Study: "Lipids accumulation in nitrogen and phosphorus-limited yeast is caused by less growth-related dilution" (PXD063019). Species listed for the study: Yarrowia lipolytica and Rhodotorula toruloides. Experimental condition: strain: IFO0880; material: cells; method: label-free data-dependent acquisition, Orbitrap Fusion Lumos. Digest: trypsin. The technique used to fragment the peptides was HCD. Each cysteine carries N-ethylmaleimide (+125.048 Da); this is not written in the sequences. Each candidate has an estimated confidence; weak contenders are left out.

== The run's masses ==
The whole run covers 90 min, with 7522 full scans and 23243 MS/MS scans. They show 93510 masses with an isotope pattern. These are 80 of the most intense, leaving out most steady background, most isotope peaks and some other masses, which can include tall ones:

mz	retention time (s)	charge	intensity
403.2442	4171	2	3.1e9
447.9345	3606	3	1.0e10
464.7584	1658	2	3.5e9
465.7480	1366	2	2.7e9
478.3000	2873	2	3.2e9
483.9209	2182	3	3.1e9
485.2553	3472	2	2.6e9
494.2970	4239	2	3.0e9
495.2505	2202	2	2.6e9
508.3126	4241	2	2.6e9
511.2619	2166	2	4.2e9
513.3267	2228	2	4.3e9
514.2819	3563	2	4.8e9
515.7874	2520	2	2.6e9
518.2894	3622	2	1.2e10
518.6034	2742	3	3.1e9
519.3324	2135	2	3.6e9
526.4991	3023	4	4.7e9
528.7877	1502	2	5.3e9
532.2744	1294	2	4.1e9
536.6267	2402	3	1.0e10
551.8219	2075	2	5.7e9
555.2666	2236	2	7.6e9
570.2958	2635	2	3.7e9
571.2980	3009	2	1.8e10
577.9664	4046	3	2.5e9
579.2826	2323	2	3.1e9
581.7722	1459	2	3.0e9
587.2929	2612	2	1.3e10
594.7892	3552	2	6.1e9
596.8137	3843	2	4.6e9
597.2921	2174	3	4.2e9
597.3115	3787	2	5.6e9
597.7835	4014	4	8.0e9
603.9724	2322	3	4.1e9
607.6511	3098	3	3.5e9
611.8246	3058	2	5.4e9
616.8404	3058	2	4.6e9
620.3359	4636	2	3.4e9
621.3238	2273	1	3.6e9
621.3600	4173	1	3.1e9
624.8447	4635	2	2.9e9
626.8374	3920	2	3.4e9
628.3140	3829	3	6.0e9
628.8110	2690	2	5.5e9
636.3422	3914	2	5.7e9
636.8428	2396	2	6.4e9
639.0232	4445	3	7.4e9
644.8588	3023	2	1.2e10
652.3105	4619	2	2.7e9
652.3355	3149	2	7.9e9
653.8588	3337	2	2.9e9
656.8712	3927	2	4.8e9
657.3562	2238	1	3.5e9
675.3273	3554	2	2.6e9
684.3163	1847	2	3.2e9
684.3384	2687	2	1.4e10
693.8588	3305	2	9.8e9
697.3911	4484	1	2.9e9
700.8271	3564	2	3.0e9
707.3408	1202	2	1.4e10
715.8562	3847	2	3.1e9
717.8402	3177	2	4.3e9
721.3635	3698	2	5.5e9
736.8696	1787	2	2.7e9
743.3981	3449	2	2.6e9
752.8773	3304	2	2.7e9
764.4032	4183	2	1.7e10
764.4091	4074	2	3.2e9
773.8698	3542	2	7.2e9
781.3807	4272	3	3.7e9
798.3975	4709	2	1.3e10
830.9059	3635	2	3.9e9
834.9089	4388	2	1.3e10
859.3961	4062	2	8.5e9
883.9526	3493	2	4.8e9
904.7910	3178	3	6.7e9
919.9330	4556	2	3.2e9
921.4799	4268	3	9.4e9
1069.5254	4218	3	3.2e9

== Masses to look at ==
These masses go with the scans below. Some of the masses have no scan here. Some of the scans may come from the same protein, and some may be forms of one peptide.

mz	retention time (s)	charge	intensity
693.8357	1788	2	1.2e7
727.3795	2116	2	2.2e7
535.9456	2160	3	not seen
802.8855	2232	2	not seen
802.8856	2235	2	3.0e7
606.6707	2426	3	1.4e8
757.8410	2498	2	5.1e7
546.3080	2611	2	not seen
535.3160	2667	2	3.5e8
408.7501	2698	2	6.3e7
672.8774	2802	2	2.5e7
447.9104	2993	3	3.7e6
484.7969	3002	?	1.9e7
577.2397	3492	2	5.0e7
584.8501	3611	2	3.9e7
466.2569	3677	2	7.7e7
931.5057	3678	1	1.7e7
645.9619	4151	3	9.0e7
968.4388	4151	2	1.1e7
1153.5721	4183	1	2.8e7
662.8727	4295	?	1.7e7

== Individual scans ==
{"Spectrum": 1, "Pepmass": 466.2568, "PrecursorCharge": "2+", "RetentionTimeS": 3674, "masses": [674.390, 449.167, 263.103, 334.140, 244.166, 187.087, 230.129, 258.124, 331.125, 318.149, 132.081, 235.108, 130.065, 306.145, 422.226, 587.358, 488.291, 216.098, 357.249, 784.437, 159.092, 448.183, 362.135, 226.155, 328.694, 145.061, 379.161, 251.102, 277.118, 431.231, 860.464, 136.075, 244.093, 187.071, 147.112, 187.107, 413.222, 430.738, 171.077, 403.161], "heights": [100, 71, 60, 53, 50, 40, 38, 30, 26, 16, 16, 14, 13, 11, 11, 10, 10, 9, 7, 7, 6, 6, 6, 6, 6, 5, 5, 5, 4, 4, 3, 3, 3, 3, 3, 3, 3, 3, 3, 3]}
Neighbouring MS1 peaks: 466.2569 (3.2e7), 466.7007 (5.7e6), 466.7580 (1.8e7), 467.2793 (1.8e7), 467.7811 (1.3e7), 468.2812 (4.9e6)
First choice: AWSVMLPK
Reliability: 99%
Other contenders: nothing close
Source protein: Nucleotide-diphospho-sugar transferase domain-containing protein (AAT19DRAFT_10902, A0A2S9ZYA6)
Assigned peaks: 147.112 y1, 159.092 immonium W, 187.107 internal SV, 226.155 y2-H2O, 230.129 a2, 244.166 y2, 258.124 b2, 318.149 internal SVM, 328.694 y6-H2O++, 357.249 y3, 422.226 y7-NH3++, 430.738 y7++, 431.231 internal SVML, 488.291 y4, 587.358 y5, 674.390 y6, 860.464 y7

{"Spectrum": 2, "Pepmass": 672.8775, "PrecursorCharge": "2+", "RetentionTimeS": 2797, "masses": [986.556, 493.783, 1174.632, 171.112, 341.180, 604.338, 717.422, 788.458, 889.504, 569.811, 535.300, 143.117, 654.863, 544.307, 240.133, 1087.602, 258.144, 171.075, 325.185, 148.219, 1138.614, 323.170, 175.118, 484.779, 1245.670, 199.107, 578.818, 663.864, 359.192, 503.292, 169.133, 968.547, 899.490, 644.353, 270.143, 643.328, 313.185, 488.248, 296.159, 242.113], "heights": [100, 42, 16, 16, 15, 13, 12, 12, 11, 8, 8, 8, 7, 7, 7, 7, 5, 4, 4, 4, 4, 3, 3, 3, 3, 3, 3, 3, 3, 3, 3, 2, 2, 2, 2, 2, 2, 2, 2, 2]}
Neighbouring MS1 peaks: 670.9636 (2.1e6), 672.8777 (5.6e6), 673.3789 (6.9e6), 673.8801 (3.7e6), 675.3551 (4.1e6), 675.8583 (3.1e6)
First choice: VASTPTAITNTIR
Reliability: 99%
Other contenders: nothing close
Source protein: BY PROTMAP: gi|342319729|gb|EGU11676.1| Proteophosphoglycan ppg4 [Rhodotorula glutinis ATCC 204091] (FGENESH: predicted gene_6.404, A0A0K3CK69)
Assigned peaks: 143.117 a2, 171.112 b2, 175.118 y1, 199.107 internal TP, 240.133 b3-H2O, 258.144 b3, 270.143 internal PTA, 341.180 b4-H2O, 359.192 b4, 484.779 y9-H2O++, 493.783 y9++, 503.292 y4, 535.300 y10-H2O++, 544.307 y10++, 578.818 y11-H2O++, 604.338 y5, 663.864 prec-H2O++, 717.422 y6, 788.458 y7, 889.504 y8, 968.547 y9-H2O, 986.556 y9, 1087.602 y10, 1174.632 y11, 1245.670 y12

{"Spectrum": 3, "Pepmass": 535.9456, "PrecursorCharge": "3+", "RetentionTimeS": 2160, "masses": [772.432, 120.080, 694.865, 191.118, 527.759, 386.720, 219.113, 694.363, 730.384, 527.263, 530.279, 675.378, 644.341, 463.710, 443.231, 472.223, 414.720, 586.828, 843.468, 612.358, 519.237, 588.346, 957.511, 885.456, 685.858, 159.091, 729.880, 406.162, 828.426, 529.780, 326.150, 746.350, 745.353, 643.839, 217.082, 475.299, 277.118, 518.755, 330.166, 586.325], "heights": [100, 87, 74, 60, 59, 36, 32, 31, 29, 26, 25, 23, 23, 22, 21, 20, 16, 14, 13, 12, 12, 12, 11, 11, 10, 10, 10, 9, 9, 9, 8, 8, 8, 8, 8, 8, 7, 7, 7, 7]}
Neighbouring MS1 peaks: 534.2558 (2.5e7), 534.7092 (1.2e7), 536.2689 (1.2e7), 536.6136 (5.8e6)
First choice: FATDLTNAPSTSRPK
Reliability: 99%
Other contenders: nothing close
Source protein: BY PROTMAP: gi|342319729|gb|EGU11676.1| Proteophosphoglycan ppg4 [Rhodotorula glutinis ATCC 204091] (FGENESH: predicted gene_6.404, A0A0K3CK69)
Assigned peaks: 120.080 immonium F, 191.118 a2, 217.082 internal TD, 219.113 b2, 330.166 internal TDL, 386.720 y7++, 529.780 y10++, 586.325 y11++, 588.346 y5, 643.839 y12++, 675.378 y6, 694.363 y13++, 729.880 y14++, 745.353 b7-H2O, 772.432 y7, 843.468 y8, 957.511 y9

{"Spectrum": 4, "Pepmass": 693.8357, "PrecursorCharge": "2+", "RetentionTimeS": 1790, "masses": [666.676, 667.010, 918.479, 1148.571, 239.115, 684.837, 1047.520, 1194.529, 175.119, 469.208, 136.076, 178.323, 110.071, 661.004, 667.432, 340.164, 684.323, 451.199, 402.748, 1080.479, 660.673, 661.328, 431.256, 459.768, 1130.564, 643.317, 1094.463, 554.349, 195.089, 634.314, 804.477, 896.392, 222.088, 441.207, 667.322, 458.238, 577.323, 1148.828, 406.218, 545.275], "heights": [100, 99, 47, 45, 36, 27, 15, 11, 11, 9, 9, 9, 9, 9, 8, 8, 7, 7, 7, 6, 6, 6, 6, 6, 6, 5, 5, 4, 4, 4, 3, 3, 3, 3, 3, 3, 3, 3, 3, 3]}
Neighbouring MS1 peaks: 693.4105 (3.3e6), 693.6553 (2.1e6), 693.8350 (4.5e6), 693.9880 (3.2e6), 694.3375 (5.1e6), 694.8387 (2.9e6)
First choice: THTEPYLSPADR
Reliability: 99%
Other contenders: nothing close
Source protein: Nucleotide-diphospho-sugar transferase domain-containing protein (AAT19DRAFT_10902, A0A2S9ZYA6)
Assigned peaks: 110.071 immonium H, 136.076 immonium Y, 175.119 y1, 239.115 b2, 340.164 b3, 441.207 y4-NH3, 451.199 b4-H2O, 458.238 y4, 469.208 b4, 545.275 y5, 634.314 y11-H2O++, 643.317 y11++, 684.837 prec-H2O++, 918.479 y8, 1047.520 y9, 1130.564 y10-H2O, 1148.571 y10

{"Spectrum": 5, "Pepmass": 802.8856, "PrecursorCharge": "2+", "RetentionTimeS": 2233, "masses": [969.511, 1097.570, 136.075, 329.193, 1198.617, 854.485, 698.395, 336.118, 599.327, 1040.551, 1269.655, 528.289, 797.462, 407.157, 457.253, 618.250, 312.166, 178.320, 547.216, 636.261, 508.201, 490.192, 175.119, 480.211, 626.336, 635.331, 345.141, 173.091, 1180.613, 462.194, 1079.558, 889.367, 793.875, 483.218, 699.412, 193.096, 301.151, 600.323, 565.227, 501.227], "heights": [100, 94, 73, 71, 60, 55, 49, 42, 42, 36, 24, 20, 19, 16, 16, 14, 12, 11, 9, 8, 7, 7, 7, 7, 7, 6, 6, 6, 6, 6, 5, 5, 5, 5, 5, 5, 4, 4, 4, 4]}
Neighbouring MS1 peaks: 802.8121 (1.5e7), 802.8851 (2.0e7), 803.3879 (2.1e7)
First choice: DGYATGAN(deam)GVVAAQPGR
Reliability: 99%
Other contenders: nothing close
Source protein: BY PROTMAP: gi|342319729|gb|EGU11676.1| Proteophosphoglycan ppg4 [Rhodotorula glutinis ATCC 204091] (FGENESH: predicted gene_6.404, A0A0K3CK69)
Assigned peaks: 136.075 immonium Y, 173.091 internal AT, 175.119 y1, 301.151 internal ATGA, 312.166 y3-NH3, 329.193 y3, 336.118 b3, 345.141 internal TGAN(deam), 407.157 b4, 457.253 y4, 480.211 a5, 490.192 b5-H2O, 508.201 b5, 528.289 y5, 547.216 b6-H2O, 565.227 b6, 599.327 y6, 618.250 b7-H2O, 635.331 y14++, 636.261 b7, 698.395 y7, 793.875 prec-H2O++, 797.462 y8, 854.485 y9, 889.367 b10-H2O, 969.511 y10, 1040.551 y11, 1097.570 y12, 1180.613 y13-H2O, 1198.617 y13, 1269.655 y14

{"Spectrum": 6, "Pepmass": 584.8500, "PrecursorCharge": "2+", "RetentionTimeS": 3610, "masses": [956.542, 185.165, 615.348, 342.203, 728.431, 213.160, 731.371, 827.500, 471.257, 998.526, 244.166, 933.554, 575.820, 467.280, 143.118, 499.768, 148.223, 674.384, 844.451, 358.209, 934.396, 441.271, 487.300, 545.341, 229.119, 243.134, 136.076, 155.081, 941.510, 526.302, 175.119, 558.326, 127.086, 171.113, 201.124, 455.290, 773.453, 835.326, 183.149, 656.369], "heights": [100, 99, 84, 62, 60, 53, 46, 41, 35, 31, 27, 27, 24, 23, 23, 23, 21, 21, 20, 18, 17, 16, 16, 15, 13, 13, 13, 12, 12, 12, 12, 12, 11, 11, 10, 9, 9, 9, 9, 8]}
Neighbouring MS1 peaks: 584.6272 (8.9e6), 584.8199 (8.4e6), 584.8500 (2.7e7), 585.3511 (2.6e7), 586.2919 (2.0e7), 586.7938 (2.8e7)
First choice: VIEVLGSINPK
Reliability: 99%
Other contenders: nothing close
Source protein: Cyclin-dependent kinase 8 (RHTO0S_01e15940g, A0A061AN61)
Assigned peaks: 185.165 a2, 201.124 internal SI, 213.160 b2, 229.119 internal EV, 243.134 internal IE, 244.166 y2, 342.203 b3, 358.209 y3, 441.271 b4, 455.290 internal IEVL, 558.326 y5, 615.348 y6, 728.431 y7, 827.500 y8, 956.542 y9
Probable co-eluting peptide: GLGPLDEALQR, charge 2, m/z 584.82; its peaks: 171.113 b2, 175.119 y1, 487.300 y4, 731.371 y6, 844.451 y7, 941.510 y8, 998.526 y9

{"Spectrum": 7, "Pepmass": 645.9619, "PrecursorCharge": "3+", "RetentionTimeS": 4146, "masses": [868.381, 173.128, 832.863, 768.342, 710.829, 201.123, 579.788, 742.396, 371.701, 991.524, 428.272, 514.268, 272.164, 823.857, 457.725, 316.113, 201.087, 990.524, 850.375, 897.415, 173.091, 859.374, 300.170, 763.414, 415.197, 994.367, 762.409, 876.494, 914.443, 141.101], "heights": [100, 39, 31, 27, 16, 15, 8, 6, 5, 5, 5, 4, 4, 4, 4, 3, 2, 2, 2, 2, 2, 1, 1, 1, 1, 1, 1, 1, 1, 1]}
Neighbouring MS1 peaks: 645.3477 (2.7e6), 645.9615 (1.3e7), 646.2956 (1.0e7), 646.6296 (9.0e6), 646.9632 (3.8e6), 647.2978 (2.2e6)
First choice: SLAEDMMMLGDAGADRPR
Reliability: 99%
Other contenders: nothing close
Source protein: HECT-type E3 ubiquitin transferase (FGENESH: predicted gene_6.181, A0A0K3CEP6)
Assigned peaks: 173.091 internal AE-CO, 173.128 a2, 201.087 internal AE, 201.123 b2, 272.164 b3, 316.113 internal AED, 371.701 y7++, 428.272 y3, 457.725 y9++, 514.268 y10++, 579.788 y11++, 710.829 y13++, 742.396 y7, 768.342 y14++, 823.857 b16-H2O++, 832.863 b16++, 859.374 y16-H2O++, 868.381 y16++, 897.415 y9-NH3, 914.443 y9

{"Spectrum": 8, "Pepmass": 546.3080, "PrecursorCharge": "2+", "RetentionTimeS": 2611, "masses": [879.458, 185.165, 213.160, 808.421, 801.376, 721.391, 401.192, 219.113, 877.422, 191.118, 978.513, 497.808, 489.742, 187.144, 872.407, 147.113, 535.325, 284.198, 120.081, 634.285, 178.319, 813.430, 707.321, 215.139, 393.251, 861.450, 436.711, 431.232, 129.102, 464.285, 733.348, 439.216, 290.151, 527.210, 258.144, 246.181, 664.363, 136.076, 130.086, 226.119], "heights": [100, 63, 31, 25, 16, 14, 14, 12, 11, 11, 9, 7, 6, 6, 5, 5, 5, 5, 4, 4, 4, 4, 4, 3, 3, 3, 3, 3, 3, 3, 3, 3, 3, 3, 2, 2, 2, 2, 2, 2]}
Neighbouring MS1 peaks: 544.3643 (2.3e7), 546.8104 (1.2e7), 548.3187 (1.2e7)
First choice: LVASGEAAFVK
Reliability: 99%
Other contenders: nothing close
Source protein: Cohesin-associated protein Pds5 (AAT19DRAFT_9437, A0A2T0A261)
Assigned peaks: 120.081 immonium F, 129.102 y1-H2O, 130.086 y1-NH3, 147.113 y1, 185.165 a2, 191.118 internal AF-CO, 213.160 b2, 219.113 internal AF, 246.181 y2, 258.144 internal VAS, 284.198 b3, 290.151 internal AAF, 393.251 y3, 431.232 y9-H2O++, 464.285 y4, 535.325 y5, 664.363 y6, 721.391 y7, 808.421 y8, 861.450 y9-H2O, 879.458 y9, 978.513 y10

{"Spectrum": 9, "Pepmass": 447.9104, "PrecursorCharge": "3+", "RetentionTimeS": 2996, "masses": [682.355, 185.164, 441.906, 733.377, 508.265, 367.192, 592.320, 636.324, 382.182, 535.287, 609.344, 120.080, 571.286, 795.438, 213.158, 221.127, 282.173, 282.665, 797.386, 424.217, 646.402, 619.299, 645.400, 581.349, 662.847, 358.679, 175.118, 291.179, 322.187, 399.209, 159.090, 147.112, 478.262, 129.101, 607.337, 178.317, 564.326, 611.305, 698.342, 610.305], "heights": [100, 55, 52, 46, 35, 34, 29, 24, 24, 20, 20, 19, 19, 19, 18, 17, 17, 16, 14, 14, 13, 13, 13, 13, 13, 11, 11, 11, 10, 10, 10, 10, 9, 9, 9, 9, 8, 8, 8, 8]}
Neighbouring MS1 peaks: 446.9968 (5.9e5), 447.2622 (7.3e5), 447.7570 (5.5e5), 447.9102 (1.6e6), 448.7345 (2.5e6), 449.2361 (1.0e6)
First choice: QNRPIPQWFR
Reliability: 99%
Other contenders: nothing close
Source protein: Large ribosomal subunit protein eL39 (AAT19DRAFT_13551, A0A2T0ABY9)
Assigned peaks: 120.080 immonium F, 159.090 immonium W, 175.118 y1, 322.187 y2, 358.679 y5-NH3++, 367.192 y5++, 382.182 b3-NH3, 399.209 b3, 441.906 prec-H2O+++, 508.265 y3, 581.349 a5, 592.320 b5-NH3, 607.337 y9++, 609.344 b5, 619.299 y4-NH3, 636.324 y4, 733.377 y5

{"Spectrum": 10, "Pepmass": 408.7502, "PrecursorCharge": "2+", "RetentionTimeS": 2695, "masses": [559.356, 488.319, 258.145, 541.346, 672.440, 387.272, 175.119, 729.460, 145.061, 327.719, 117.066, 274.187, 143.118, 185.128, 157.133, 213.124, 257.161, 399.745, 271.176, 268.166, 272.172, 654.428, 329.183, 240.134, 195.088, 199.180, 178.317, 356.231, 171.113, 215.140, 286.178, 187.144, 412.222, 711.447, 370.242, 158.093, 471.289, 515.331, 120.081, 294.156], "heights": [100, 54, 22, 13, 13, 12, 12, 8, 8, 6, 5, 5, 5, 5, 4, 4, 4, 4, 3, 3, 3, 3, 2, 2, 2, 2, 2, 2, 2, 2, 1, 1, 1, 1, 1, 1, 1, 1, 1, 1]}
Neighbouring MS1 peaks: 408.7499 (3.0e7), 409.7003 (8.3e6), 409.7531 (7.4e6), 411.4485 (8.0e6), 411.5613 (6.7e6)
First choice: SGLATLVR
Reliability: 99%
Other contenders: nothing close
Source protein: HECT-type E3 ubiquitin transferase (FGENESH: predicted gene_6.181, A0A0K3CEP6)
Assigned peaks: 117.066 a2, 143.118 internal GL-CO, 145.061 b2, 157.133 internal LA-CO, 158.093 y1-NH3, 171.113 internal GL, 175.119 y1, 185.128 internal LA, 187.144 internal TL-CO, 215.140 internal TL, 240.134 b3-H2O, 257.161 y2-NH3, 258.145 b3, 268.166 internal LAT-H2O, 271.176 y5-H2O++, 274.187 y2, 286.178 internal LAT, 327.719 y6-H2O++, 329.183 b4, 356.231 y7-H2O++, 370.242 y3-NH3, 387.272 y3, 399.745 prec-H2O++, 412.222 b5-H2O, 471.289 y4-NH3, 488.319 y4, 541.346 y5-H2O, 559.356 y5, 654.428 y6-H2O, 672.440 y6, 711.447 y7-H2O, 729.460 y7

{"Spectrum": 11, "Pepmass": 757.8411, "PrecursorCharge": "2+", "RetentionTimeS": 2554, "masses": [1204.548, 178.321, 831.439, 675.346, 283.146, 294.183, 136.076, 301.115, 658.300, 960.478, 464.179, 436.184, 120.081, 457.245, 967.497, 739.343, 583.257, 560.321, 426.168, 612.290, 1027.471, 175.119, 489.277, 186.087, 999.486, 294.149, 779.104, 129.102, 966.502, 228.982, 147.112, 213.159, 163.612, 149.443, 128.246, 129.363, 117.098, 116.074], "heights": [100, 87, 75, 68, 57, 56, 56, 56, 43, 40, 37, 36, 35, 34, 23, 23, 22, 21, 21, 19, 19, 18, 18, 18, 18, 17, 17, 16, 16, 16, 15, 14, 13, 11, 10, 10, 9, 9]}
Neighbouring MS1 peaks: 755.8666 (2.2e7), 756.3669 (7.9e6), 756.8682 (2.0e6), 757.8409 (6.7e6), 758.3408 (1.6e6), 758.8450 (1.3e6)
First choice: FYDEEGVDAGGVTR
Reliability: 99%
Other contenders: nothing close
Source protein: HECT-type E3 ubiquitin transferase (FGENESH: predicted gene_6.181, A0A0K3CEP6)
Assigned peaks: 120.081 immonium F, 136.076 immonium Y, 175.119 y1, 186.087 internal AGG, 283.146 a2, 301.115 internal DAGG, 426.168 b3, 489.277 y5, 560.321 y6, 675.346 y7, 831.439 y9, 960.478 y10, 1204.548 y12

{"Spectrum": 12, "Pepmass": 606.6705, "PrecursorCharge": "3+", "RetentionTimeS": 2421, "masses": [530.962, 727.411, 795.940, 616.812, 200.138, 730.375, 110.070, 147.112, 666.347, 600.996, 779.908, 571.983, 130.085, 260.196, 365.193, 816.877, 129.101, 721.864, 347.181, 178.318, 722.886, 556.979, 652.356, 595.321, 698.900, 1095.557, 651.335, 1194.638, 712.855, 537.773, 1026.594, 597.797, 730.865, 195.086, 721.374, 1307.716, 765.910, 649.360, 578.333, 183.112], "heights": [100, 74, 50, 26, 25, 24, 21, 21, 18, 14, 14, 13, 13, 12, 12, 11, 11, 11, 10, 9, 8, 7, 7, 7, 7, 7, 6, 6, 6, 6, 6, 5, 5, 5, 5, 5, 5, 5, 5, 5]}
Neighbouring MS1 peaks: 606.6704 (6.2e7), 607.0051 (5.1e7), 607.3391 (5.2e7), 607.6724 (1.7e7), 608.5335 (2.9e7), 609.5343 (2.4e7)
First choice: NLHGVDRPANLNTGVIK
Reliability: 99%
Other contenders: nothing close
Source protein: BY PROTMAP: gi|342319729|gb|EGU11676.1| Proteophosphoglycan ppg4 [Rhodotorula glutinis ATCC 204091] (FGENESH: predicted gene_6.404, A0A0K3CK69)
Assigned peaks: 110.070 immonium H, 129.101 y1-H2O, 130.085 y1-NH3, 147.112 y1, 195.086 internal HG, 200.138 a2, 260.196 y2, 347.181 b3-H2O, 365.193 b3, 530.962 y15+++, 537.773 b10++, 600.996 prec-NH3+++, 649.360 y12++, 651.335 b12++, 698.900 y13++, 721.374 b14-H2O++, 721.864 b14-NH3++, 727.411 y14++, 730.375 b14++, 779.908 b15++, 795.940 y15++, 1026.594 y10

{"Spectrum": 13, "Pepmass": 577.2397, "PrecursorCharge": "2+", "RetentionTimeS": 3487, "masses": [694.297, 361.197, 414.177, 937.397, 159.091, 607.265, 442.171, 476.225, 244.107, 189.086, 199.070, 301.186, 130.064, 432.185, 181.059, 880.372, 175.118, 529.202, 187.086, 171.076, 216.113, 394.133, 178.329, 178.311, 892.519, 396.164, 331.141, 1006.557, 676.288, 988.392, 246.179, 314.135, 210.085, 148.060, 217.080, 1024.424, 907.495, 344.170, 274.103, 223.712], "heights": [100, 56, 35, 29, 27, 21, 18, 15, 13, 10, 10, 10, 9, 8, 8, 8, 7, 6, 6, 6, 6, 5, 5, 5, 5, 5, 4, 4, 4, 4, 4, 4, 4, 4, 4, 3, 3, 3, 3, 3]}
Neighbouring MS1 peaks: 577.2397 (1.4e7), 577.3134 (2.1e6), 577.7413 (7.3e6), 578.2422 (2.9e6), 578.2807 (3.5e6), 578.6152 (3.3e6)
First choice: ESGWSMDWR
Reliability: 99%
Other contenders: nothing close
Source protein: Nucleotide-diphospho-sugar transferase domain-containing protein (AAT19DRAFT_10902, A0A2S9ZYA6)
Assigned peaks: 159.091 immonium W, 175.118 y1, 189.086 a2, 199.070 b2-H2O, 216.113 internal GW-CO, 217.080 b2, 244.107 internal GW, 274.103 b3, 331.141 internal SGW, 344.170 y2-NH3, 361.197 y2, 442.171 b4-H2O, 476.225 y3, 529.202 b5-H2O, 607.265 y4, 676.288 y5-H2O, 694.297 y5, 880.372 y6, 937.397 y7, 1024.424 y8

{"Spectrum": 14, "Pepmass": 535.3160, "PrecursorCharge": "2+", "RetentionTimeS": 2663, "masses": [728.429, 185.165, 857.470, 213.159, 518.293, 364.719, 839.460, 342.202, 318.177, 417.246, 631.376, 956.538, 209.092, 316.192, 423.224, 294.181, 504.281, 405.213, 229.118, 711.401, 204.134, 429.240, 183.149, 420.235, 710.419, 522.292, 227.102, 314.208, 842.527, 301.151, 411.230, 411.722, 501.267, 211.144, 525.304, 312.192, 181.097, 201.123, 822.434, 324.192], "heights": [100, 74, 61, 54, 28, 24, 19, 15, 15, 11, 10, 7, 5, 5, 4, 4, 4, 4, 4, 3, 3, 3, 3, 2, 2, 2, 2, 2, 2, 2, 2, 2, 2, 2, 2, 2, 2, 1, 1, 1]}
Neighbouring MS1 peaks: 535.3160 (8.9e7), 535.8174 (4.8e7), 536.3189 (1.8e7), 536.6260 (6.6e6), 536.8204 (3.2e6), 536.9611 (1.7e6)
First choice: LVEPITVNGK
Reliability: 99%
Other contenders: nothing close
Source protein: N-acetyltransferase domain-containing protein (FGENESH: predicted gene_6.470, A0A0K3CGH0)
Assigned peaks: 183.149 internal PI-CO, 185.165 a2, 201.123 internal TV, 204.134 y2, 209.092 internal EP-H2O, 211.144 internal PI, 213.159 b2, 227.102 internal EP, 229.118 internal VE, 294.181 internal PIT-H2O, 301.151 y3-NH3, 312.192 internal PIT, 314.208 a3, 316.192 y6++, 318.177 y3, 324.192 b3-H2O, 342.202 b3, 364.719 y7++, 417.246 y4, 420.235 y8-H2O++, 429.240 y8++, 501.267 y5-NH3, 518.293 y5, 525.304 internal PITVN, 631.376 y6, 710.419 y7-H2O, 711.401 y7-NH3, 728.429 y7, 839.460 y8-H2O, 857.470 y8, 956.538 y9

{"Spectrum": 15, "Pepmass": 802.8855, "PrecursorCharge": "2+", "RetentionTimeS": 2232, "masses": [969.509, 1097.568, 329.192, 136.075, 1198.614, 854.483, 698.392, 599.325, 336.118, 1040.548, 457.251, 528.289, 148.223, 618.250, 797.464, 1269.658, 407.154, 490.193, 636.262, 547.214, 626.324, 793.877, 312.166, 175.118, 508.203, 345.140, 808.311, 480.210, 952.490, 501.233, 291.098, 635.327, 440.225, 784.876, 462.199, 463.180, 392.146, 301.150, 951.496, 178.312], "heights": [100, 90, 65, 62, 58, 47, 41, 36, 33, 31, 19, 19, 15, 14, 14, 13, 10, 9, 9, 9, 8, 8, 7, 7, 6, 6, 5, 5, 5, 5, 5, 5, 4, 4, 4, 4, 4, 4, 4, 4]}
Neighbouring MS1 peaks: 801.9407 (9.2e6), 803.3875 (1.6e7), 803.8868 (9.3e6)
The same precursor as scan 5 and at about the same time. Recurring here: that scan's y8, y9, y10, y11, y12, y13, y14 and y14++.
First choice: DGYATGAN(deam)GVVAAQPGR
Reliability: 99%
Other contenders: nothing close
Source protein: BY PROTMAP: gi|342319729|gb|EGU11676.1| Proteophosphoglycan ppg4 [Rhodotorula glutinis ATCC 204091] (FGENESH: predicted gene_6.404, A0A0K3CK69)
Assigned peaks: 136.075 immonium Y, 175.118 y1, 301.150 internal ATGA, 312.166 y3-NH3, 329.192 y3, 336.118 b3, 345.140 internal TGAN(deam), 407.154 b4, 440.225 y4-NH3, 457.251 y4, 480.210 a5, 490.193 b5-H2O, 508.203 b5, 528.289 y5, 547.214 b6-H2O, 599.325 y6, 618.250 b7-H2O, 626.324 y14-H2O++, 635.327 y14++, 636.262 b7, 698.392 y7, 793.877 prec-H2O++, 797.464 y8, 808.311 b9, 854.483 y9, 952.490 y10-NH3, 969.509 y10, 1040.548 y11, 1097.568 y12, 1198.614 y13, 1269.658 y14

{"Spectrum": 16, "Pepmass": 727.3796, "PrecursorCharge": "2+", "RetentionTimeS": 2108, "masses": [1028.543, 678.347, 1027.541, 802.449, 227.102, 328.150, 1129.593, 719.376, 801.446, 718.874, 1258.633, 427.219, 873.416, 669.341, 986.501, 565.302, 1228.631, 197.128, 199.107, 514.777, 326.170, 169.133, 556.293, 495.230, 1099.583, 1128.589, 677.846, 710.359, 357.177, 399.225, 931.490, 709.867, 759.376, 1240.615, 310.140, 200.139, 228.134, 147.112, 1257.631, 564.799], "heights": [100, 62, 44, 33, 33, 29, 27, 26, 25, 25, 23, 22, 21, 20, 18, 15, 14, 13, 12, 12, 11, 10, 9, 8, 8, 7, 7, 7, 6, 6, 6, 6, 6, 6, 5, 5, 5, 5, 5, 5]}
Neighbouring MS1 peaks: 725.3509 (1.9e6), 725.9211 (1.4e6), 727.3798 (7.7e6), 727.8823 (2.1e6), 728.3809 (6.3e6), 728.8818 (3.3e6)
First choice: VPETPEPSQTQLK
Reliability: 99%
Other contenders: nothing close
Source protein: BY PROTMAP: gi|342319729|gb|EGU11676.1| Proteophosphoglycan ppg4 [Rhodotorula glutinis ATCC 204091] (FGENESH: predicted gene_6.404, A0A0K3CK69)
Assigned peaks: 147.112 y1, 169.133 a2, 197.128 b2, 310.140 internal PET-H2O, 326.170 b3, 328.150 internal PET, 399.225 a4, 427.219 b4, 564.799 y10++, 677.846 y12++, 801.446 y7, 1027.541 y9, 1128.589 y10, 1240.615 y11-NH3, 1257.631 y11

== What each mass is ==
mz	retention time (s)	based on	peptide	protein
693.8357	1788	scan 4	THTEPYLSPADR	Nucleotide-diphospho-sugar transferase domain-containing protein (A0A2S9ZYA6)
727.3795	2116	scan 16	VPETPEPSQTQLK	BY PROTMAP: gi|342319729|gb|EGU11676.1| Proteophosphoglycan ppg4 [Rhodotorula glutinis ATCC 204091] (A0A0K3CK69)
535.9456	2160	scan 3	FATDLTNAPSTSRPK	BY PROTMAP: gi|342319729|gb|EGU11676.1| Proteophosphoglycan ppg4 [Rhodotorula glutinis ATCC 204091] (A0A0K3CK69)
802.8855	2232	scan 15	DGYATGAN(deam)GVVAAQPGR	BY PROTMAP: gi|342319729|gb|EGU11676.1| Proteophosphoglycan ppg4 [Rhodotorula glutinis ATCC 204091] (A0A0K3CK69)
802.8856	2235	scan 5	DGYATGAN(deam)GVVAAQPGR	BY PROTMAP: gi|342319729|gb|EGU11676.1| Proteophosphoglycan ppg4 [Rhodotorula glutinis ATCC 204091] (A0A0K3CK69)
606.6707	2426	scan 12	NLHGVDRPANLNTGVIK	BY PROTMAP: gi|342319729|gb|EGU11676.1| Proteophosphoglycan ppg4 [Rhodotorula glutinis ATCC 204091] (A0A0K3CK69)
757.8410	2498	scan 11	FYDEEGVDAGGVTR	HECT-type E3 ubiquitin transferase (A0A0K3CEP6)
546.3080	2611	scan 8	LVASGEAAFVK	Cohesin-associated protein Pds5 (A0A2T0A261)
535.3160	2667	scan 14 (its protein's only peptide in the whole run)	LVEPITVNGK	N-acetyltransferase domain-containing protein (A0A0K3CGH0) (rests on one peptide)
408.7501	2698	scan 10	SGLATLVR	HECT-type E3 ubiquitin transferase (A0A0K3CEP6)
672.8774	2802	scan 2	VASTPTAITNTIR	BY PROTMAP: gi|342319729|gb|EGU11676.1| Proteophosphoglycan ppg4 [Rhodotorula glutinis ATCC 204091] (A0A0K3CK69)
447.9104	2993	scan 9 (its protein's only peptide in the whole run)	QNRPIPQWFR	Large ribosomal subunit protein eL39 (A0A2T0ABY9) (rests on one peptide)
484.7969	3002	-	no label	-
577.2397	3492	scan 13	ESGWSMDWR	Nucleotide-diphospho-sugar transferase domain-containing protein (A0A2S9ZYA6)
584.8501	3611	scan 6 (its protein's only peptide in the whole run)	VIEVLGSINPK	Cyclin-dependent kinase 8 (A0A061AN61) (rests on one peptide)
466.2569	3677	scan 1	AWSVMLPK	Nucleotide-diphospho-sugar transferase domain-containing protein (A0A2S9ZYA6)
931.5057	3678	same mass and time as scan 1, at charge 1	AWSVMLPK	Nucleotide-diphospho-sugar transferase domain-containing protein (A0A2S9ZYA6)
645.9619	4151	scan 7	SLAEDMMMLGDAGADRPR	HECT-type E3 ubiquitin transferase (A0A0K3CEP6)
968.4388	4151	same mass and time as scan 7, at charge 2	SLAEDMMMLGDAGADRPR	HECT-type E3 ubiquitin transferase (A0A0K3CEP6)
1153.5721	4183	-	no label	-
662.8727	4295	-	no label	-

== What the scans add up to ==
- Scans 1, 4 and 13: 3 peptides of Nucleotide-diphospho-sugar transferase domain-containing protein (AAT19DRAFT_10902, A0A2S9ZYA6). These scans cover residues 474-482, 693-700 and 739-750 of its 870 residues.
- Scans 2, 3, 5, 12, 15 and 16: 5 peptides of BY PROTMAP: gi|342319729|gb|EGU11676.1| Proteophosphoglycan ppg4 [Rhodotorula glutinis ATCC 204091] (FGENESH: predicted gene_6.404, A0A0K3CK69). These scans cover residues 128-144, 288-300, 813-825, 1664-1678 and 3740-3756 of its 3827 residues.
- Scans 7, 10 and 11: 3 peptides of HECT-type E3 ubiquitin transferase (FGENESH: predicted gene_6.181, A0A0K3CEP6). These scans cover residues 2402-2419, 2957-2964 and 3496-3509 of its 3819 residues.